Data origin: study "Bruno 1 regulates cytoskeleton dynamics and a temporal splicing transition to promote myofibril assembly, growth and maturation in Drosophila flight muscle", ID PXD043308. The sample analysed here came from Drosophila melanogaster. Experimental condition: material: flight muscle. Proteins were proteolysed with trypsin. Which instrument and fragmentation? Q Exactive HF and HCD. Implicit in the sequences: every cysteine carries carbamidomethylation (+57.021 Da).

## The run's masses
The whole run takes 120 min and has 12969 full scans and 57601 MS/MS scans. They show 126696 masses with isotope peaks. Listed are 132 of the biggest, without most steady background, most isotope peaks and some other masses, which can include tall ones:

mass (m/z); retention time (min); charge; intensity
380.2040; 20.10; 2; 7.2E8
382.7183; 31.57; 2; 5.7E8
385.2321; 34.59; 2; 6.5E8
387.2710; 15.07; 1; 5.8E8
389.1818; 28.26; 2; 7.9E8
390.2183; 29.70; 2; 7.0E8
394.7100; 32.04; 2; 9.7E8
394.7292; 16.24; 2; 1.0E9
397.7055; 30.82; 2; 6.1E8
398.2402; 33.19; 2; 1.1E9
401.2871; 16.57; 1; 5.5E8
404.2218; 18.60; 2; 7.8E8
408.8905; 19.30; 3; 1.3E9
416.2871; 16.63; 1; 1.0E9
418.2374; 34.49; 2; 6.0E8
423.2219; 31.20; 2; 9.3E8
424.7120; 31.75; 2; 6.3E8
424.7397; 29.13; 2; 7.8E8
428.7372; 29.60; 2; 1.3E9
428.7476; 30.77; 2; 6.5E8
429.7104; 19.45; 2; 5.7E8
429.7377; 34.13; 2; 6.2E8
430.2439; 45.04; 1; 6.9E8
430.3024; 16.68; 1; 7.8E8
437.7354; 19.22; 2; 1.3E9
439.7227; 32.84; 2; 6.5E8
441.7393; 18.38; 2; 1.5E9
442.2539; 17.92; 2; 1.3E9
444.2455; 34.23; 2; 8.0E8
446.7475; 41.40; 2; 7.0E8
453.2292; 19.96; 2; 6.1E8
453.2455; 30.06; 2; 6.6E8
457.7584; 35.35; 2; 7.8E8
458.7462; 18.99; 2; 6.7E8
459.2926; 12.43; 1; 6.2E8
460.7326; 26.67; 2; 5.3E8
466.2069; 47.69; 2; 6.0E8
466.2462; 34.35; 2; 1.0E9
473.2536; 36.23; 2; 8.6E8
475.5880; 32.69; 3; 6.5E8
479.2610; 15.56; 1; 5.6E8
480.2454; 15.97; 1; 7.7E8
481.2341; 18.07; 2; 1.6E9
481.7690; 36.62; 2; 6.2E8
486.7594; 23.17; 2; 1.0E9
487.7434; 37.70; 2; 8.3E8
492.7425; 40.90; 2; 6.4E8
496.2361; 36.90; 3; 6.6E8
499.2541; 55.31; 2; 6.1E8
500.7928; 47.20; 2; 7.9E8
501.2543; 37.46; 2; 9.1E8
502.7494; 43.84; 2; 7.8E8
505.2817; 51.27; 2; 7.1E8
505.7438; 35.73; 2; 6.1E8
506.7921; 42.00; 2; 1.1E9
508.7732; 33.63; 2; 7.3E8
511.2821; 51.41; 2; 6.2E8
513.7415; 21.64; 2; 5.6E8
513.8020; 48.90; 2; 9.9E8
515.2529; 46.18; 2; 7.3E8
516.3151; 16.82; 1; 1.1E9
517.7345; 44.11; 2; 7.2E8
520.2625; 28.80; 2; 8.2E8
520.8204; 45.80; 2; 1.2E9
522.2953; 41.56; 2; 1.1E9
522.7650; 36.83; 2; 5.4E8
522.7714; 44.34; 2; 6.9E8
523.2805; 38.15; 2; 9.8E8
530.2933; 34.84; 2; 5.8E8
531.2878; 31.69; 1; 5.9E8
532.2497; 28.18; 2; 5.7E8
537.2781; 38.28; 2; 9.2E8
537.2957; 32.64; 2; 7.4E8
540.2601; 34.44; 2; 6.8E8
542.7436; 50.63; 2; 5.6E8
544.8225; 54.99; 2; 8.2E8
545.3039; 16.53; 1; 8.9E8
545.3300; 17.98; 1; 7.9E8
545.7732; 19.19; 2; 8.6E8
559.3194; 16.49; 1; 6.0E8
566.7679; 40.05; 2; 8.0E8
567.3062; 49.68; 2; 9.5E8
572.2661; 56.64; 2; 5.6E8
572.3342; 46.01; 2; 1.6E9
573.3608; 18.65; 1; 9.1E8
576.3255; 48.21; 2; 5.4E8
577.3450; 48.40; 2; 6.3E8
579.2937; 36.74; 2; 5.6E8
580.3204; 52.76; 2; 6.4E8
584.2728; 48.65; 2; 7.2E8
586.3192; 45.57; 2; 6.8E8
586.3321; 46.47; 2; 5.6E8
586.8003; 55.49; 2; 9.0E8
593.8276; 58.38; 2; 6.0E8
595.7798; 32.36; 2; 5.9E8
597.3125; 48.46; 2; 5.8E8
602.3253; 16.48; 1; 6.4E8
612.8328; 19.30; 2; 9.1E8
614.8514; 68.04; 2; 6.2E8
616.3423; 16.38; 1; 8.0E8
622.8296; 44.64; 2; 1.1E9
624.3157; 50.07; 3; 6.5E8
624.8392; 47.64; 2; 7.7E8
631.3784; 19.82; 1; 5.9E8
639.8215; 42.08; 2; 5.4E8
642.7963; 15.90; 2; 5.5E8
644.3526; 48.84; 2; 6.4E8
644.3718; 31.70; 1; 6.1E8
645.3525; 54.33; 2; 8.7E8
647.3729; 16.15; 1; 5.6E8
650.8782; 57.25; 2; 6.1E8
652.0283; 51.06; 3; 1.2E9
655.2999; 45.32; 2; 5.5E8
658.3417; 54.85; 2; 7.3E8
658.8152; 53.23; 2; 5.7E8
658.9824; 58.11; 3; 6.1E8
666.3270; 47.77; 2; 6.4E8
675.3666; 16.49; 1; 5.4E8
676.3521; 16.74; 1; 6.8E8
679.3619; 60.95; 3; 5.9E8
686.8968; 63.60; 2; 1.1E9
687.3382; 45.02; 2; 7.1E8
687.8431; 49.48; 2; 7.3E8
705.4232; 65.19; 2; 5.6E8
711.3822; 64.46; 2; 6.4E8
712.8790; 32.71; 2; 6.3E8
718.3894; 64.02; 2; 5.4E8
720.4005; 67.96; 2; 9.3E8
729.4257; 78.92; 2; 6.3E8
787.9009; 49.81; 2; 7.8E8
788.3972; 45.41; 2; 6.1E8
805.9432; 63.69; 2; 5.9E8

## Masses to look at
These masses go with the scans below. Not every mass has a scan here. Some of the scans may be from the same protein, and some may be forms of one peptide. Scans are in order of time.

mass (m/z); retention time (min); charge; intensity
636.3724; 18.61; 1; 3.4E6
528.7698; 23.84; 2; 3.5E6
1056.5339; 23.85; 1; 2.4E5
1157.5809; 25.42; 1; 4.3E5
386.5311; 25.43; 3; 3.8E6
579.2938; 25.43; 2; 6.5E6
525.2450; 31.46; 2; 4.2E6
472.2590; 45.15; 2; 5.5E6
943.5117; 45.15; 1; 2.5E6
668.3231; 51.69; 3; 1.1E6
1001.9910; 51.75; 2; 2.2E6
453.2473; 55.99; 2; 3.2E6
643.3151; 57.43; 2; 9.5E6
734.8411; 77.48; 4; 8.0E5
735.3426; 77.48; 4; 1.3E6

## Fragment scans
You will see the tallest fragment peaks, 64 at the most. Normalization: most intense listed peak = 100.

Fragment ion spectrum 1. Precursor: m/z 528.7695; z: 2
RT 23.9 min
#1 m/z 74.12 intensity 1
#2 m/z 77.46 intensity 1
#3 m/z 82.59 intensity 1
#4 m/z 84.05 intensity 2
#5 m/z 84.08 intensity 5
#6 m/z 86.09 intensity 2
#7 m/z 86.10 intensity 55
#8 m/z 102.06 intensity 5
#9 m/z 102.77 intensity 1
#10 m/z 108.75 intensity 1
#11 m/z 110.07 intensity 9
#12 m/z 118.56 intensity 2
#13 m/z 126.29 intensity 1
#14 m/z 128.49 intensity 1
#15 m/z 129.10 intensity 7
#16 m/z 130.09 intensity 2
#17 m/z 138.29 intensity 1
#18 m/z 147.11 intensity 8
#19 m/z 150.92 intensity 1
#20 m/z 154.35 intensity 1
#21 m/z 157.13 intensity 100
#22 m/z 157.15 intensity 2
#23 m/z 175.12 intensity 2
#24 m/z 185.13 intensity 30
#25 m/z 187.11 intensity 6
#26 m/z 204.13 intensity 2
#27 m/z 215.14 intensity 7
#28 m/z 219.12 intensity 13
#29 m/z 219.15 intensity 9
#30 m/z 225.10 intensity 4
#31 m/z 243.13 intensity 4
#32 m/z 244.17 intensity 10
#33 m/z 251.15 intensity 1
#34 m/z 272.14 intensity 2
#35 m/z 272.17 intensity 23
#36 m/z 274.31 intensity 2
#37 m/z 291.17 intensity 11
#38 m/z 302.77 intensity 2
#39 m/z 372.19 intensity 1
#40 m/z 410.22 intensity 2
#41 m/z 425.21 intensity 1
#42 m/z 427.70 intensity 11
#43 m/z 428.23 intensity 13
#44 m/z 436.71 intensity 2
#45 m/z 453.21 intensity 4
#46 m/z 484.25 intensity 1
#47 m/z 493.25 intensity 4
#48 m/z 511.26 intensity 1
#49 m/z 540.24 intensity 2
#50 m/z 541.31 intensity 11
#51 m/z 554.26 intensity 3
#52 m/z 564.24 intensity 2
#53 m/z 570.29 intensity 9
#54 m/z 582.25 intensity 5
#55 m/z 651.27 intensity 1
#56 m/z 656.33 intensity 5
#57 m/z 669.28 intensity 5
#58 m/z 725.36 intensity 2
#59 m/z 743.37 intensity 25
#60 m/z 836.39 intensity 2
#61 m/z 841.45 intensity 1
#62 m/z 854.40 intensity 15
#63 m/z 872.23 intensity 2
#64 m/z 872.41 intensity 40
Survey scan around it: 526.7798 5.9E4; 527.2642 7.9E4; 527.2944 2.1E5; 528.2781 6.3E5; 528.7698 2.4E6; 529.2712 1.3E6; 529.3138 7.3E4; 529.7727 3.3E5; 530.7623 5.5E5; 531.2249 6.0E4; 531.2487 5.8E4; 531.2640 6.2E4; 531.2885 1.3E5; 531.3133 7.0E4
Suggested sequence: ALESDLHSGK
Match probability: 99%
From: LD37516p (Dmel\CG11771, Q9VC06)
Fragment matches: 157.13: a2 | 86.10: Imm-L/I | 872.41: y8 | 185.13: b2 | 743.37: y7 | 854.40: y8-H2O | 428.23: y4 | 291.17: y3 | 541.31: y5 | 427.70: y8-H2O++ | 110.07: Imm-H | 147.11: y1 | 129.10: y1-H2O | 215.14: internal-LE-CO | 187.11: y2-NH3 | 84.08: Imm-K-NH3 | 656.33: y6 | 102.06: Imm-E | 453.21: internal-SDLH | 243.13: internal-LE | 493.25: y9++ | 225.10: internal-HS | 410.22: y4-H2O | 725.36: y7-H2O | 204.13: y2 | 130.09: y1-NH3 | 436.71: y8++ | 84.05: Imm-E-H2O | 484.25: y9-H2O++ | 251.15: internal-LH | 372.19: y7++

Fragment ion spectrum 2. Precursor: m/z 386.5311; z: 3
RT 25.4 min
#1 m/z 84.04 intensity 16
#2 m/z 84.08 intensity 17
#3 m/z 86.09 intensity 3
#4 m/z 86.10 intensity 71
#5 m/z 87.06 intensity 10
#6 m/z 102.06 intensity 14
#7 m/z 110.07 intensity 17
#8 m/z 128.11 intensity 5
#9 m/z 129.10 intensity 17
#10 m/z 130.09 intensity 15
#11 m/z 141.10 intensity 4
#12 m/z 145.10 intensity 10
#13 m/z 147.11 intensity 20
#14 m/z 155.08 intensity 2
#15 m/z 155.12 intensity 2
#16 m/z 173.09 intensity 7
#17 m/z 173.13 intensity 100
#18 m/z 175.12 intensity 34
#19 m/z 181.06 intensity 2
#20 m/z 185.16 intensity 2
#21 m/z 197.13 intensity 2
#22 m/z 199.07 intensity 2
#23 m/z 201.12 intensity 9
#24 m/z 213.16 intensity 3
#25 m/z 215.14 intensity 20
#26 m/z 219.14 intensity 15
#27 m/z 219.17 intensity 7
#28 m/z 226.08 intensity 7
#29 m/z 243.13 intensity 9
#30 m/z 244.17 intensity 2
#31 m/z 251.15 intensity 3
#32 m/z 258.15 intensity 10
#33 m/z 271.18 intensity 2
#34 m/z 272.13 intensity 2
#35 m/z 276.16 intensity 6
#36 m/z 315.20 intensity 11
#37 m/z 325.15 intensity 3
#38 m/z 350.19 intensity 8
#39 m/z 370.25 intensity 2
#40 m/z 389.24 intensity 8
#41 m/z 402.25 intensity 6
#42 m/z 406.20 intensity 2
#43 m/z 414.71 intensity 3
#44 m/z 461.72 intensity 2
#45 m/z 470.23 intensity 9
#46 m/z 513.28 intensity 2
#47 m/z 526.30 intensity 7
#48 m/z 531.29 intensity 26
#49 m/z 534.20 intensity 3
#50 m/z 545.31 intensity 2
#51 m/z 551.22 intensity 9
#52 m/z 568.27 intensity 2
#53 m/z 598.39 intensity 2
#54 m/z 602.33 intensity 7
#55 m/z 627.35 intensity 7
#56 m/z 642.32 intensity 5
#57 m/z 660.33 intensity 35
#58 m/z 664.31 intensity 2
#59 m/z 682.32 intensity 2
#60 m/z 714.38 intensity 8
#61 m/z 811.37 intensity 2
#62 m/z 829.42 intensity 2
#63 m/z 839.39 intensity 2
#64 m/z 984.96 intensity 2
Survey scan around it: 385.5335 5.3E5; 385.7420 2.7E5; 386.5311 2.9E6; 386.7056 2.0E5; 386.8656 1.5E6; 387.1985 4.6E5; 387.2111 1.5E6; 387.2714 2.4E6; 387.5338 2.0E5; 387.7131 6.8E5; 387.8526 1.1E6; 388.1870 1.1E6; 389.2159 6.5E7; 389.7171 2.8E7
Suggested sequence: SLENSTHIEK
Match probability: 99%
From: LD37516p (Dmel\CG11771, Q9VC06)
Fragment matches: 173.13: a2 | 86.10: Imm-L/I | 147.11: y1 | 215.14: internal-LE-CO | 84.08: Imm-K-NH3 | 129.10: y1-H2O | 110.07: Imm-H | 84.04: Imm-E-H2O | 130.09: y1-NH3 | 102.06: Imm-E | 87.06: Imm-N | 258.15: y2-H2O | 201.12: b2 | 470.23: y8-H2O++ | 243.13: internal-LE | 714.38: y6 | 389.24: y3 | 526.30: y4 | 627.35: y5 | 276.16: y2 | 251.15: internal-HI | 414.71: y7++ | 406.20: y7-NH3++

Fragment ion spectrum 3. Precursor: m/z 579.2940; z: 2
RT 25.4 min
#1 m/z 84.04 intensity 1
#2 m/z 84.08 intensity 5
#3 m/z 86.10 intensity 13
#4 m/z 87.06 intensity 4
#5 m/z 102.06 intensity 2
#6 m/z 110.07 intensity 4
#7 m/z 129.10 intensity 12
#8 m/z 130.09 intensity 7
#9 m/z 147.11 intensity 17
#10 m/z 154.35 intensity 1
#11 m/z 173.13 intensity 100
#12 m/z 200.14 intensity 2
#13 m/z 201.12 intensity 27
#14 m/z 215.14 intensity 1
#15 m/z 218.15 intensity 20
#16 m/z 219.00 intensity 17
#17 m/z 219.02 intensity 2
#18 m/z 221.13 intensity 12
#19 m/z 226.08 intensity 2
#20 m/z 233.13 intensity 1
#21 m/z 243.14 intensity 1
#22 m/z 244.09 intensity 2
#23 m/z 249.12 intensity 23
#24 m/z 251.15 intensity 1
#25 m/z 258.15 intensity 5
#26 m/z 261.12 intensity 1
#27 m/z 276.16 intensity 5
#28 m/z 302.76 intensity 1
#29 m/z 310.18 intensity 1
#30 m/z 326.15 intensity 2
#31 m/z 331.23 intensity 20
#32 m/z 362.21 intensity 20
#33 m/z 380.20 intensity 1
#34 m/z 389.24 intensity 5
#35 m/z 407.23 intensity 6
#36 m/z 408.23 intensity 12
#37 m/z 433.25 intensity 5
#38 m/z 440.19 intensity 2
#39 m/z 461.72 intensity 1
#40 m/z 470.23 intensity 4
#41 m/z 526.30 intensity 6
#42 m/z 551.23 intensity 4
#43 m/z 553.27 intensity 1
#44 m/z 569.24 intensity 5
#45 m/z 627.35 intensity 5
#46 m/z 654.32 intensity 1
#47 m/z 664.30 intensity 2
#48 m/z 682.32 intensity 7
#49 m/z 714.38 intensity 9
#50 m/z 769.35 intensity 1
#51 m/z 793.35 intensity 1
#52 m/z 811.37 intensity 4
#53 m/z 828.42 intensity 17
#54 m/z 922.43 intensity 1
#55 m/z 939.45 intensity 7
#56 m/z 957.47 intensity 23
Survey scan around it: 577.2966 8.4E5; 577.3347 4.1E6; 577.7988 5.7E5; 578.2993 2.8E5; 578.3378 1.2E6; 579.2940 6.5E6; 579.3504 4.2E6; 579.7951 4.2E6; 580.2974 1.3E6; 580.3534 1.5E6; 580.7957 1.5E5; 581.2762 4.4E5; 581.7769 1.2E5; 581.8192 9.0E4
The same neutral mass as scan 2, in a different charge state and at about the same time. Shared peaks include scan 2's b2, y1, y2, y3, y4, y5 and y6.
Suggested sequence: SLENSTHIEK
Match probability: 99%
From: LD37516p (Dmel\CG11771, Q9VC06)
Fragment matches: 173.13: a2 | 201.12: b2 | 957.47: y8 | 147.11: y1 | 828.42: y7 | 86.10: Imm-L/I | 129.10: y1-H2O | 714.38: y6 | 939.45: y8-H2O | 130.09: y1-NH3 | 526.30: y4 | 627.35: y5 | 84.08: Imm-K-NH3 | 276.16: y2 | 389.24: y3 | 258.15: y2-H2O | 470.23: y8-H2O++ | 87.06: Imm-N | 110.07: Imm-H | 102.06: Imm-E | 440.19: internal-NSTH | 326.15: internal-STH | 226.08: internal-EN-H2O | 244.09: internal-EN | 84.04: Imm-E-H2O | 215.14: internal-LE-CO | 243.14: internal-LE | 251.15: internal-HI | 769.35: b7 | 380.20: internal-HIE

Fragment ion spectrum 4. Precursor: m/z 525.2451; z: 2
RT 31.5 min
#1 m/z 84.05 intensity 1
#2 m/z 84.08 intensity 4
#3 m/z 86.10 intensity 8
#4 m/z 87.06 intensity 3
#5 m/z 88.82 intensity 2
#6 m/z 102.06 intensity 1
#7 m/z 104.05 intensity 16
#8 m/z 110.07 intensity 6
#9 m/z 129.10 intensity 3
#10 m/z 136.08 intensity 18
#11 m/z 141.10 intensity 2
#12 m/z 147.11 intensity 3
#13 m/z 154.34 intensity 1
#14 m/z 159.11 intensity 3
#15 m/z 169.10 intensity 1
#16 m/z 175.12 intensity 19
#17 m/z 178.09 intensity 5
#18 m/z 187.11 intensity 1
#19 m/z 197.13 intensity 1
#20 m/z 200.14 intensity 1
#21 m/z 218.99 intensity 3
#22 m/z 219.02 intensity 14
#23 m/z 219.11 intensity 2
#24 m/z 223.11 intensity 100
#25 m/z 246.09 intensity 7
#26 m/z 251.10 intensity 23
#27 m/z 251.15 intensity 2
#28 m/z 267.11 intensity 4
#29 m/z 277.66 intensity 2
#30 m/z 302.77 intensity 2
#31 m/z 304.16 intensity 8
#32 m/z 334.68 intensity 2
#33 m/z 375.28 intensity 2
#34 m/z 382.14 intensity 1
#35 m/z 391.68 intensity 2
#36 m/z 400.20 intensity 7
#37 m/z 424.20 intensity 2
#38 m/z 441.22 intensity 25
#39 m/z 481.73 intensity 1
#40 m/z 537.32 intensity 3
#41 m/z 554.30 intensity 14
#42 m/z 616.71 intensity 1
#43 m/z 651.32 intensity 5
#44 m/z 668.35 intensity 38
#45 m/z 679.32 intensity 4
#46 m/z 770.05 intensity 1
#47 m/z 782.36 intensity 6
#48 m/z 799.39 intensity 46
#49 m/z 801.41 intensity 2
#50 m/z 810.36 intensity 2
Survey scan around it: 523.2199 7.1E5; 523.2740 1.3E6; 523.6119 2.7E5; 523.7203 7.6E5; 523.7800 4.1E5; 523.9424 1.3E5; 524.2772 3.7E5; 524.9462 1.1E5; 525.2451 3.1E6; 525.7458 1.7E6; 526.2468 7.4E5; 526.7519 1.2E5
Suggested sequence: SYMNIHER
Match probability: 99%
From: LD37516p (Dmel\CG11771, Q9VC06)
Fragment matches: 223.11: a2 | 799.39: y6 | 668.35: y5 | 441.22: y3 | 251.10: b2 | 175.12: y1 | 136.08: Imm-Y | 104.05: Imm-M | 554.30: y4 | 304.16: y2 | 86.10: Imm-L/I | 246.09: internal-MN | 400.20: y6++ | 110.07: Imm-H | 782.36: y6-NH3 | 651.32: y5-NH3 | 87.06: Imm-N | 334.68: y5++ | 251.15: internal-IH | 277.66: y4++ | 391.68: y6-NH3++ | 481.73: y7++ | 102.06: Imm-E | 382.14: b3 | 84.05: Imm-E-H2O

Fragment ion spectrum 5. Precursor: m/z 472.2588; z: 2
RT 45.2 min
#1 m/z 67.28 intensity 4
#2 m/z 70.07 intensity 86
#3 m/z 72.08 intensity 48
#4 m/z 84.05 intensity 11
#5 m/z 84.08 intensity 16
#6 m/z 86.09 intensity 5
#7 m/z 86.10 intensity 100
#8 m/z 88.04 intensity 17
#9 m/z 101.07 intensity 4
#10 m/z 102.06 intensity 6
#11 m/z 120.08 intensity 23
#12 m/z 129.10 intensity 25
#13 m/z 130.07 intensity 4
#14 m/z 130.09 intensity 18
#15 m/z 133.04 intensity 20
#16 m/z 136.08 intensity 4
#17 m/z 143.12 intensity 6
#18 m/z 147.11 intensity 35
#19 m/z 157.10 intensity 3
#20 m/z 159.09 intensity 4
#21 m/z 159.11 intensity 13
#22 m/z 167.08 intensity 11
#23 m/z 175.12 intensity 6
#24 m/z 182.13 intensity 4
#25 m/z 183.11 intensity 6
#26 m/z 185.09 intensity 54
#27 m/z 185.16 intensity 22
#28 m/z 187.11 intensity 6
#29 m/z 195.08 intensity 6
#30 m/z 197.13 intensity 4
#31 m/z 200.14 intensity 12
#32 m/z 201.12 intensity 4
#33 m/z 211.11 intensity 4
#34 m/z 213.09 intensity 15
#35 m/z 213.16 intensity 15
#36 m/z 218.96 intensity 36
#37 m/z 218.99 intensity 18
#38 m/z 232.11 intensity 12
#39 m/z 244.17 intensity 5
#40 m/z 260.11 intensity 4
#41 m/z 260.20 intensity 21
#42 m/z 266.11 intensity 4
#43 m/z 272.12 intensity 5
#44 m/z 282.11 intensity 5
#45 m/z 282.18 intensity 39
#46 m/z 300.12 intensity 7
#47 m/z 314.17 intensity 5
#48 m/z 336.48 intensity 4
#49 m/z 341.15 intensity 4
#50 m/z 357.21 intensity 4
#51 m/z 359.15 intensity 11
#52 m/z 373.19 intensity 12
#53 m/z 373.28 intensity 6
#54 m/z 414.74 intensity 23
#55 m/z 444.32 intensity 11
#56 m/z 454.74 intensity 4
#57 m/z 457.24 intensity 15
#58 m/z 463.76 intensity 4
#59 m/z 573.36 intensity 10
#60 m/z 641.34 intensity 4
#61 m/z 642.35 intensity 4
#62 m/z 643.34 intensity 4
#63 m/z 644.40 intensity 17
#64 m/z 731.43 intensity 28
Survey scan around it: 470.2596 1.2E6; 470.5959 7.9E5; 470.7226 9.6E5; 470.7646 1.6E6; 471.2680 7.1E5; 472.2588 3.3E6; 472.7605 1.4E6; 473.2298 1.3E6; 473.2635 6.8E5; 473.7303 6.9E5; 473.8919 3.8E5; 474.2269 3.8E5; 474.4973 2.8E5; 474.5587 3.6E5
Suggested sequence: DPSAEALLK
Match probability: 99%
From: LD37516p (Dmel\CG11771, Q9VC06)
Fragment matches: 86.10: Imm-L/I | 70.07: Imm-P | 185.09: a2 | 147.11: y1 | 731.43: y7 | 129.10: y1-H2O | 414.74: y8++ | 260.20: y2 | 130.09: y1-NH3 | 644.40: y6 | 88.04: a1 | 84.08: Imm-K-NH3 | 213.09: b2 | 444.32: y4 | 84.05: Imm-E-H2O | 359.15: internal-SAEA | 573.36: y5 | 300.12: b3 | 373.28: y3 | 102.06: Imm-E | 195.08: b2-H2O | 282.11: b3-H2O | 314.17: internal-EAL | 272.12: a3 | 357.21: y7-H2O++

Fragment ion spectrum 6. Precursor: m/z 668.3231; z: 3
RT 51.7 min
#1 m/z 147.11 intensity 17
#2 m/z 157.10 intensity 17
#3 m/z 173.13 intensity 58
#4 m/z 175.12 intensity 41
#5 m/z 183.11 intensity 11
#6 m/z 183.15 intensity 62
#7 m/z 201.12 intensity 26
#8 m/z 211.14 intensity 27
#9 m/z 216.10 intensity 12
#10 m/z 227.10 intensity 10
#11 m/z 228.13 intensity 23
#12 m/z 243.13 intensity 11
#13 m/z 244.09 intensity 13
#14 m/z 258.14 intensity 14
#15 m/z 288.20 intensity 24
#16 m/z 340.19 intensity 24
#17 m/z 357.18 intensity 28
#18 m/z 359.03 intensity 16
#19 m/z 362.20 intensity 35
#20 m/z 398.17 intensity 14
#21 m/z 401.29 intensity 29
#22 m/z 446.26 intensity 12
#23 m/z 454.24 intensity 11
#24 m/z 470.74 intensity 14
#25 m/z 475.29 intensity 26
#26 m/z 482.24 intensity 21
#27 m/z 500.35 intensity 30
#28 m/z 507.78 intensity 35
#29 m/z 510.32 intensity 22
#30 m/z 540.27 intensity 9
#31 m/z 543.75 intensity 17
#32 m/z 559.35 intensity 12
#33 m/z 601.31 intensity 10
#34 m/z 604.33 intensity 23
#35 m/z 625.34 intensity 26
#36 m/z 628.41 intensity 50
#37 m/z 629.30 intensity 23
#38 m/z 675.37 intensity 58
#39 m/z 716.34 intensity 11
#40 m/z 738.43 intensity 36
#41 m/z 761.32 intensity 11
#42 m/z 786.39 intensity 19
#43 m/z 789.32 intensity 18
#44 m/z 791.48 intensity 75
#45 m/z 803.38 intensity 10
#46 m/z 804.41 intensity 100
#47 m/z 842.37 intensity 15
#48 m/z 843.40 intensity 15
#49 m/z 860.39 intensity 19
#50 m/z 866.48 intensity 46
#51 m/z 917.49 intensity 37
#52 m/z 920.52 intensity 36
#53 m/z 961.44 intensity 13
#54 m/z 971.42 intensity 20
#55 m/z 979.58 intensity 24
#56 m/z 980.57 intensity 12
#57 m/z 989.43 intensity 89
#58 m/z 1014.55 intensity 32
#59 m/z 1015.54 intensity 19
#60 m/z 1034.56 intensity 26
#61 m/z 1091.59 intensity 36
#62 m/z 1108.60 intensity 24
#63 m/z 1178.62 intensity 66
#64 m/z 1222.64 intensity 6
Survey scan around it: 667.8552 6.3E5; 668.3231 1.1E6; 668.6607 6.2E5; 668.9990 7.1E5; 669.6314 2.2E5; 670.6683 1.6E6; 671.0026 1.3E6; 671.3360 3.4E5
Suggested sequence: SLSGHFSSGEPLEAELSQK
Match probability: 90%
From: LD37516p (Dmel\CG11771, Q9VC06)
Fragment matches: 804.41: y7 | 989.43: b10 | 183.15: internal-PL-CO | 675.37: y6 | 173.13: a2 | 917.49: y8 | 507.78: y9++ | 362.20: y3 | 1014.55: y9 | 211.14: internal-PL | 475.29: y4 | 201.12: b2 | 340.19: internal-EPL | 629.30: b6 | 604.33: y5 | 482.24: b5 | 971.42: b10-H2O | 860.39: b9 | 786.39: y7-H2O | 147.11: y1 | 543.75: b11++ | 842.37: b9-H2O | 258.14: y2-NH3 | 961.44: a10 | 216.10: internal-SQ | 716.34: b7 | 183.11: b2-H2O | 454.24: a5 | 243.13: internal-LE | 803.38: b8 | 601.31: a6 | 227.10: internal-EP | 540.27: internal-PLEAE

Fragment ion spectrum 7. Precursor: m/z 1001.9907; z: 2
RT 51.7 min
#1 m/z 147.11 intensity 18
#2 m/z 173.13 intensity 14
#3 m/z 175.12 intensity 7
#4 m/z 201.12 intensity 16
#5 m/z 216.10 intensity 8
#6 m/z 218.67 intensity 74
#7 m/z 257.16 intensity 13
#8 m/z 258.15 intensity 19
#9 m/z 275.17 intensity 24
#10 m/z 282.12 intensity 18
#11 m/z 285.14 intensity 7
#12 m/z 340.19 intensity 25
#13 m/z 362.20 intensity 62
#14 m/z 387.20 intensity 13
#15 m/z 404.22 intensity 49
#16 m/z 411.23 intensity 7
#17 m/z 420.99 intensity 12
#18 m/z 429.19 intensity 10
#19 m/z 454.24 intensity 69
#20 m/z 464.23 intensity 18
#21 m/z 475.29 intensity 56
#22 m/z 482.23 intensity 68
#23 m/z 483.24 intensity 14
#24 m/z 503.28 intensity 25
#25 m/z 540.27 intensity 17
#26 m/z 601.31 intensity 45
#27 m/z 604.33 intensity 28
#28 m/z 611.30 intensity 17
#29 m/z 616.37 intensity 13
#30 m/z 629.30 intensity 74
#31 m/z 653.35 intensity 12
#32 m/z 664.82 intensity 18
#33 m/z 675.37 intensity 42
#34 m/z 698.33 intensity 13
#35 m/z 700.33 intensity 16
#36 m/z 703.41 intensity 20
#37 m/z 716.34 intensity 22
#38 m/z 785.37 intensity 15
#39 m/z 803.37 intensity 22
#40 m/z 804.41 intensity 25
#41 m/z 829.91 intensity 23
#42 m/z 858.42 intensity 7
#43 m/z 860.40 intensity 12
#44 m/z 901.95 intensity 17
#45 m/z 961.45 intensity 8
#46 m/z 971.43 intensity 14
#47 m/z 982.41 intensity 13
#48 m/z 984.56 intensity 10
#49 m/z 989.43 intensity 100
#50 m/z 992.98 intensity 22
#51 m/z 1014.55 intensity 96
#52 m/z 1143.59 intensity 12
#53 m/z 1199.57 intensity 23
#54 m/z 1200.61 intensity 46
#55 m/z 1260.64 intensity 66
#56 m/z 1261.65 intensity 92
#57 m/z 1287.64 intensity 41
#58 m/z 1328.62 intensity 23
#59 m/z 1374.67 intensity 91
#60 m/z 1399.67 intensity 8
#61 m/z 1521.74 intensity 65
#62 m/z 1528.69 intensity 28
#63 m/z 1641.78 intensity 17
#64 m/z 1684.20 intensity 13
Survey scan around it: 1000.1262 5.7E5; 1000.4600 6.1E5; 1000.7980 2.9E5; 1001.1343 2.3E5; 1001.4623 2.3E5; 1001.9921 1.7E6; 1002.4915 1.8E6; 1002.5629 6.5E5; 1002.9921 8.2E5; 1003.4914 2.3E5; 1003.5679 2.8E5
Same neutral mass as scan 6, in a different charge state and at about the same time. Shared peaks include scan 6's b10, y1, y3, y4, y5, y6, y7 and y9.
Suggested sequence: SLSGHFSSGEPLEAELSQK
Match probability: 99%
From: LD37516p (Dmel\CG11771, Q9VC06)
Fragment matches: 989.43: b10 | 1014.55: y9 | 1374.67: y13 | 629.30: b6 | 454.24: a5 | 482.23: b5 | 1521.74: y14 | 362.20: y3 | 475.29: y4 | 1200.61: y11 | 601.31: a6 | 675.37: y6 | 1287.64: y12 | 1528.69: b15 | 604.33: y5 | 804.41: y7 | 340.19: internal-EPL | 275.17: y2 | 829.91: y15++ | 1328.62: b13 | 1199.57: b12 | 716.34: b7 | 992.98: precursor-H2O++ | 803.37: b8 | 258.15: y2-NH3 | 464.23: b5-H2O | 282.12: internal-SGH | 664.82: b13++ | 147.11: y1 | 901.95: y17++ | 1641.78: b16 | 611.30: b6-H2O | 201.12: b2 | 700.33: b14++ | 785.37: b8-H2O | 173.13: a2 | 971.43: b10-H2O | 698.33: b7-H2O | 257.16: y2-H2O | 653.35: internal-PLEAEL | 1143.59: y10 | 860.40: b9 | 429.19: internal-SGHF | 1399.67: b14 | 216.10: internal-SQ | 858.42: y16++ | 411.23: internal-PLEA | 285.14: internal-HF

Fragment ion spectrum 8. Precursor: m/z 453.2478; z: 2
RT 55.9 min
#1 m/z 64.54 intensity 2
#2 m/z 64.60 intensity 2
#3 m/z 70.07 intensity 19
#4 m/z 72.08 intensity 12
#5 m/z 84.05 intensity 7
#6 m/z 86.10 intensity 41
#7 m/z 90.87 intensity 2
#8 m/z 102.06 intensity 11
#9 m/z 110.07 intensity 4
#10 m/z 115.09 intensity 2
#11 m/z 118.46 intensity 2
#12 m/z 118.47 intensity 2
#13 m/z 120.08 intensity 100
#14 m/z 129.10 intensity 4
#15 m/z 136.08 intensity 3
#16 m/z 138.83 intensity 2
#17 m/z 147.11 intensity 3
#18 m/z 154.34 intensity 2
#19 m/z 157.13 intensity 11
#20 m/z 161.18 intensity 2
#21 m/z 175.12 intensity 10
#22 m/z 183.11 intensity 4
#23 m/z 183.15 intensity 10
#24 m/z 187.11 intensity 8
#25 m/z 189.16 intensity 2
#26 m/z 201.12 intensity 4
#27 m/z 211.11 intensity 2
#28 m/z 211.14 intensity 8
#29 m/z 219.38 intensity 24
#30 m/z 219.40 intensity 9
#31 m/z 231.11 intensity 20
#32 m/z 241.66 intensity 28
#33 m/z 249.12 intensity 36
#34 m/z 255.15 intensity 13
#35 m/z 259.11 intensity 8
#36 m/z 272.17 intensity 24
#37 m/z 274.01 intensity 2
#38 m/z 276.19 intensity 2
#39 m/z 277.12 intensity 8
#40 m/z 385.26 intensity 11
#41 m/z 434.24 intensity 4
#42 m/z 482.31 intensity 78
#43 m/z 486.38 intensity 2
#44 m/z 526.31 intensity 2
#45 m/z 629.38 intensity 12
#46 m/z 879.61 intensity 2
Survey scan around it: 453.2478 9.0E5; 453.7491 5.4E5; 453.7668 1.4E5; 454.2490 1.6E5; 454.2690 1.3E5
Suggested sequence: EFFPLPR
Match probability: 99%
From: LD37516p (Dmel\CG11771, Q9VC06)
Fragment matches: 120.08: Imm-F | 482.31: y4 | 86.10: Imm-L/I | 249.12: a2 | 241.66: y4++ | 272.17: y2 | 70.07: Imm-P | 255.15: y2-NH3 | 629.38: y5 | 385.26: y3 | 102.06: a1 | 175.12: y1 | 183.15: internal-PL-CO | 259.11: b2-H2O | 277.12: b2 | 211.14: internal-PL | 84.05: Imm-E-H2O

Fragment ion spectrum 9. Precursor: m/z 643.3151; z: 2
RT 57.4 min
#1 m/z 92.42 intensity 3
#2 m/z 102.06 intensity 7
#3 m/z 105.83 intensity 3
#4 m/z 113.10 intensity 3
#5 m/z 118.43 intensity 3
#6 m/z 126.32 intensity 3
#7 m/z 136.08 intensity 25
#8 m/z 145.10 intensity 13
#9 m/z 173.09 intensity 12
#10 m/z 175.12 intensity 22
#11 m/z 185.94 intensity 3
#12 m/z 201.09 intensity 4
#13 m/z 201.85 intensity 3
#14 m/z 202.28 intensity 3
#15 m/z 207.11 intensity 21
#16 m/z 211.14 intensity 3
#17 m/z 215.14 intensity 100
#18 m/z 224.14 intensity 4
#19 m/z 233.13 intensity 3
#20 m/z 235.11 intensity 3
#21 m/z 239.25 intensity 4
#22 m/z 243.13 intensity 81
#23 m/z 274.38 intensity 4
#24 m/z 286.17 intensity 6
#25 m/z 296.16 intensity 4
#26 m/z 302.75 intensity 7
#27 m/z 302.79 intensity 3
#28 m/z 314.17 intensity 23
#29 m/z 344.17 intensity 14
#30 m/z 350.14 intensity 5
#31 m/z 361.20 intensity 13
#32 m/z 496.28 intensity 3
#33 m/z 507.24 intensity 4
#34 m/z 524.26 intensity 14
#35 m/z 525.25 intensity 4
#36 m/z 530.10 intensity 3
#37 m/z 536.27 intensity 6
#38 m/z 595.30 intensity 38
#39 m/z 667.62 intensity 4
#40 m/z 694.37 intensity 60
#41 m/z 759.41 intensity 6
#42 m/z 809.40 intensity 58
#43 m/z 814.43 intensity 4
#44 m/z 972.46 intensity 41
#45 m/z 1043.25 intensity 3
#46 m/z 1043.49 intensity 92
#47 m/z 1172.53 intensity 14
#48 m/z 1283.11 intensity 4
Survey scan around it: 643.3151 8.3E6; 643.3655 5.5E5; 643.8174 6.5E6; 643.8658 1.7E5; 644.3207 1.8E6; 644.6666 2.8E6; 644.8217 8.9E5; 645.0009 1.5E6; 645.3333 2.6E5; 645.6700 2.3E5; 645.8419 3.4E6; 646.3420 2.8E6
Suggested sequence: LEAYDVAYWR
Match probability: 99%
From: LD37516p (Dmel\CG11771, Q9VC06)
Fragment matches: 215.14: a2 | 1043.49: y8 | 243.13: b2 | 694.37: y5 | 809.40: y6 | 972.46: y7 | 595.30: y4 | 136.08: Imm-Y | 314.17: b3 | 175.12: y1 | 207.11: internal-AY-CO | 524.26: y3 | 344.17: y2-NH3 | 1172.53: y9 | 361.20: y2 | 173.09: internal-EA-CO | 102.06: Imm-E | 286.17: a3 | 350.14: internal-AYD | 507.24: y3-NH3 | 296.16: b3-H2O | 201.09: internal-EA | 235.11: internal-AY

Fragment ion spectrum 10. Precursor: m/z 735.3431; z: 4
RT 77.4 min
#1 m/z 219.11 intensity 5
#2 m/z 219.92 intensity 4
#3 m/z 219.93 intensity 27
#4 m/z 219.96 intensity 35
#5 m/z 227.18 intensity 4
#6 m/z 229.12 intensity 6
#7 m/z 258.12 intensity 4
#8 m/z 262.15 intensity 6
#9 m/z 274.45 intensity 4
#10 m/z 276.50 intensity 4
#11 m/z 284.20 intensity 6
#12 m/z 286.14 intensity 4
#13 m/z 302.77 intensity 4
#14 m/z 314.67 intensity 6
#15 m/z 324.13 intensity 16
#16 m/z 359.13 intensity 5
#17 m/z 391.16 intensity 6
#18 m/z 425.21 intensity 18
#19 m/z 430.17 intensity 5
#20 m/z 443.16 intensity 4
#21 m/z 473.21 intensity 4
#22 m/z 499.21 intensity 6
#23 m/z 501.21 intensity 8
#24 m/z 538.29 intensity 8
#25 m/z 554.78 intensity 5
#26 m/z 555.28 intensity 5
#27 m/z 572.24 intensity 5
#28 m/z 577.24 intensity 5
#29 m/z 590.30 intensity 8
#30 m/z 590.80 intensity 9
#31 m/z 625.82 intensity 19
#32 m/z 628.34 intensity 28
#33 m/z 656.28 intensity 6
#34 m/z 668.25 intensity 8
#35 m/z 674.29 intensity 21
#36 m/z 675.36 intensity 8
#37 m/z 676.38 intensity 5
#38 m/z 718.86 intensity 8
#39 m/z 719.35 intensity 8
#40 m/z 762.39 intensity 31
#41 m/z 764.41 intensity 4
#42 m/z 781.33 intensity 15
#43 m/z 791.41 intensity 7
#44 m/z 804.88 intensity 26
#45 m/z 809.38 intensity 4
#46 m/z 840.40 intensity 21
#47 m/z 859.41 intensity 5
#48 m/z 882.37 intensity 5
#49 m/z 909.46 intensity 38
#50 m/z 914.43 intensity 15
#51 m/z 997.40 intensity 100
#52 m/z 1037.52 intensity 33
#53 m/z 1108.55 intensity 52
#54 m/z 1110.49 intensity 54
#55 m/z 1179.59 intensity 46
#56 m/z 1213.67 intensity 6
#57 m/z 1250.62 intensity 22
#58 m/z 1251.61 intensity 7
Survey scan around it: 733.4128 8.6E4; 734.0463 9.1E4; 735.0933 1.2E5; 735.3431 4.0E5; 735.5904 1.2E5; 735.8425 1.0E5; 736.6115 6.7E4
Suggested sequence: DAHPCSLTDIFAGDWAAAQFSHLYSR with an M+2 precursor
Match probability: 99%
From: LD37516p (Dmel\CG11771, Q9VC06)
Fragment matches: 997.40: b9 | 1110.49: b10 | 1108.55: y9 | 1179.59: y10 | 909.46: y7 | 1037.52: y8 | 762.39: y6 | 804.88: y14++ | 1250.62: y11 | 840.40: y15++ | 625.82: y11++ | 425.21: y3 | 324.13: b3 | 781.33: b7 | 590.80: y10++ M+1 | 719.35: y19+++ | 538.29: y4 | 675.36: y5 | 718.86: y12++ | 590.30: y10++ | 668.25: b6 | 262.15: y2 | 229.12: internal-DI | 499.21: b9++ | 391.16: internal-FAGD | 219.11: internal-FA | 359.13: internal-GDW | 882.37: b8 | 430.17: internal-AGDW | 554.78: y9++ | 258.12: internal-WA

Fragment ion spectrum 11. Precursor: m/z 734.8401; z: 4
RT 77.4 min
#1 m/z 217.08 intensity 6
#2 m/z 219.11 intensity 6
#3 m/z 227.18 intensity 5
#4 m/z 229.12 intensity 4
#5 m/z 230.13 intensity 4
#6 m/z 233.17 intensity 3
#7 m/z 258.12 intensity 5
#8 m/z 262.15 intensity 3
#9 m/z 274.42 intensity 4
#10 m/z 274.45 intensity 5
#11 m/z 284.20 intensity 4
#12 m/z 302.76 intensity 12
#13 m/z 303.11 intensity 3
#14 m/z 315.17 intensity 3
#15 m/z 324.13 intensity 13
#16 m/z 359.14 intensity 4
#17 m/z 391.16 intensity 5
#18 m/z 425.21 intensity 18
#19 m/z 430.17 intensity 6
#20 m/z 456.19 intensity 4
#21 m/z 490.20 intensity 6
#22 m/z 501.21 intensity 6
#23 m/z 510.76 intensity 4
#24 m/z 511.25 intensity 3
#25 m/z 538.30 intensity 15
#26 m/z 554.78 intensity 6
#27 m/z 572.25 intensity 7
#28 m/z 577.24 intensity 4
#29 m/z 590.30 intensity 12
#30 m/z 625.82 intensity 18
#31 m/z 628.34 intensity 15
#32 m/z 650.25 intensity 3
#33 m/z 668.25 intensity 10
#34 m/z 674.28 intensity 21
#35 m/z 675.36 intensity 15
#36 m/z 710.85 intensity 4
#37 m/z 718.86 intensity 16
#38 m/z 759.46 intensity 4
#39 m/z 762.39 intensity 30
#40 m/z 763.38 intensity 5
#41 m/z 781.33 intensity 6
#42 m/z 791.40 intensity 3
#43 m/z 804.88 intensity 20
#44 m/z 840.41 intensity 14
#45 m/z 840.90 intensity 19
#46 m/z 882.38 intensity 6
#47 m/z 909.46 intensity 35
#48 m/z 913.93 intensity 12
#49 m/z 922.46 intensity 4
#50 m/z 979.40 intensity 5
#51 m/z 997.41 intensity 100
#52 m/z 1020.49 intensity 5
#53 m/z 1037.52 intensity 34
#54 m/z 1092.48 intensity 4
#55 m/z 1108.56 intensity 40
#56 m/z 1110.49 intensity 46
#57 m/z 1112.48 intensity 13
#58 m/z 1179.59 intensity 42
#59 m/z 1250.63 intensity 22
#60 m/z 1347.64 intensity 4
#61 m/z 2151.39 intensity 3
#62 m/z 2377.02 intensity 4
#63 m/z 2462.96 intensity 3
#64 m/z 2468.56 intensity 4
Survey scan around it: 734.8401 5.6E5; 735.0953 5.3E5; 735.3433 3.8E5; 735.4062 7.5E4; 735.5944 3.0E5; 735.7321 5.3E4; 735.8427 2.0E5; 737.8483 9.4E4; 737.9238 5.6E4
Suggested sequence: DAHPCSLTDIFAGDWAAAQFSHLYSR
Match probability: 99%
From: LD37516p (Dmel\CG11771, Q9VC06)
Fragment matches: 997.41: b9 | 1110.49: b10 | 1179.59: y10 | 1108.56: y9 | 909.46: y7 | 1037.52: y8 | 762.39: y6 | 1250.63: y11 | 674.28: internal-PCSLTD | 804.88: y14++ | 625.82: y11++ | 425.21: y3 | 718.86: y12++ | 675.36: y5 | 538.30: y4 | 840.41: y15++ | 324.13: b3 | 590.30: y10++ | 913.93: y16++ | 668.25: b6 | 781.33: b7 | 554.78: y9++ | 219.11: internal-FA | 217.08: internal-TD | 490.20: b9-H2O++ | 882.38: b8 | 1020.49: y8-NH3 | 391.16: b7++ | 979.40: b9-H2O | 510.76: y8-NH3++ | 1092.48: b10-H2O | 359.14: internal-GDW | 229.12: internal-DI | 262.15: y2

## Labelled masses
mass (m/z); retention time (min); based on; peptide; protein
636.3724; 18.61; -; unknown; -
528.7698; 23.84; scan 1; ALESDLHSGK; LD37516p (Q9VC06)
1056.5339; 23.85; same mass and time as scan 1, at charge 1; ALESDLHSGK; LD37516p (Q9VC06)
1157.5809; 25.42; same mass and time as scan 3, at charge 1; SLENSTHIEK; LD37516p (Q9VC06)
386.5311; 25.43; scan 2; SLENSTHIEK; LD37516p (Q9VC06)
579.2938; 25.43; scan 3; SLENSTHIEK; LD37516p (Q9VC06)
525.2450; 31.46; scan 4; SYMNIHER; LD37516p (Q9VC06)
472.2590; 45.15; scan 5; DPSAEALLK; LD37516p (Q9VC06)
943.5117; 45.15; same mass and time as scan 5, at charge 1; DPSAEALLK; LD37516p (Q9VC06)
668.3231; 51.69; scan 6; SLSGHFSSGEPLEAELSQK; LD37516p (Q9VC06)
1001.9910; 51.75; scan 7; SLSGHFSSGEPLEAELSQK; LD37516p (Q9VC06)
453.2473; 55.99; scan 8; EFFPLPR; LD37516p (Q9VC06)
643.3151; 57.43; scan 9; LEAYDVAYWR; LD37516p (Q9VC06)
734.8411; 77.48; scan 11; DAHPCSLTDIFAGDWAAAQFSHLYSR; LD37516p (Q9VC06)
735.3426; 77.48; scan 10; DAHPCSLTDIFAGDWAAAQFSHLYSR with an M+2 precursor; LD37516p (Q9VC06)

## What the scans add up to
- Scans 1, 2, 3, 4, 5, 6, 7, 8, 9, 10 and 11: 8 peptides of LD37516p (Dmel\CG11771, Q9VC06). These scans cover residues 83-92, 132-139, 292-301, 369-378, 395-401, 562-580, 633-658 and 708-716 of its 730 residues.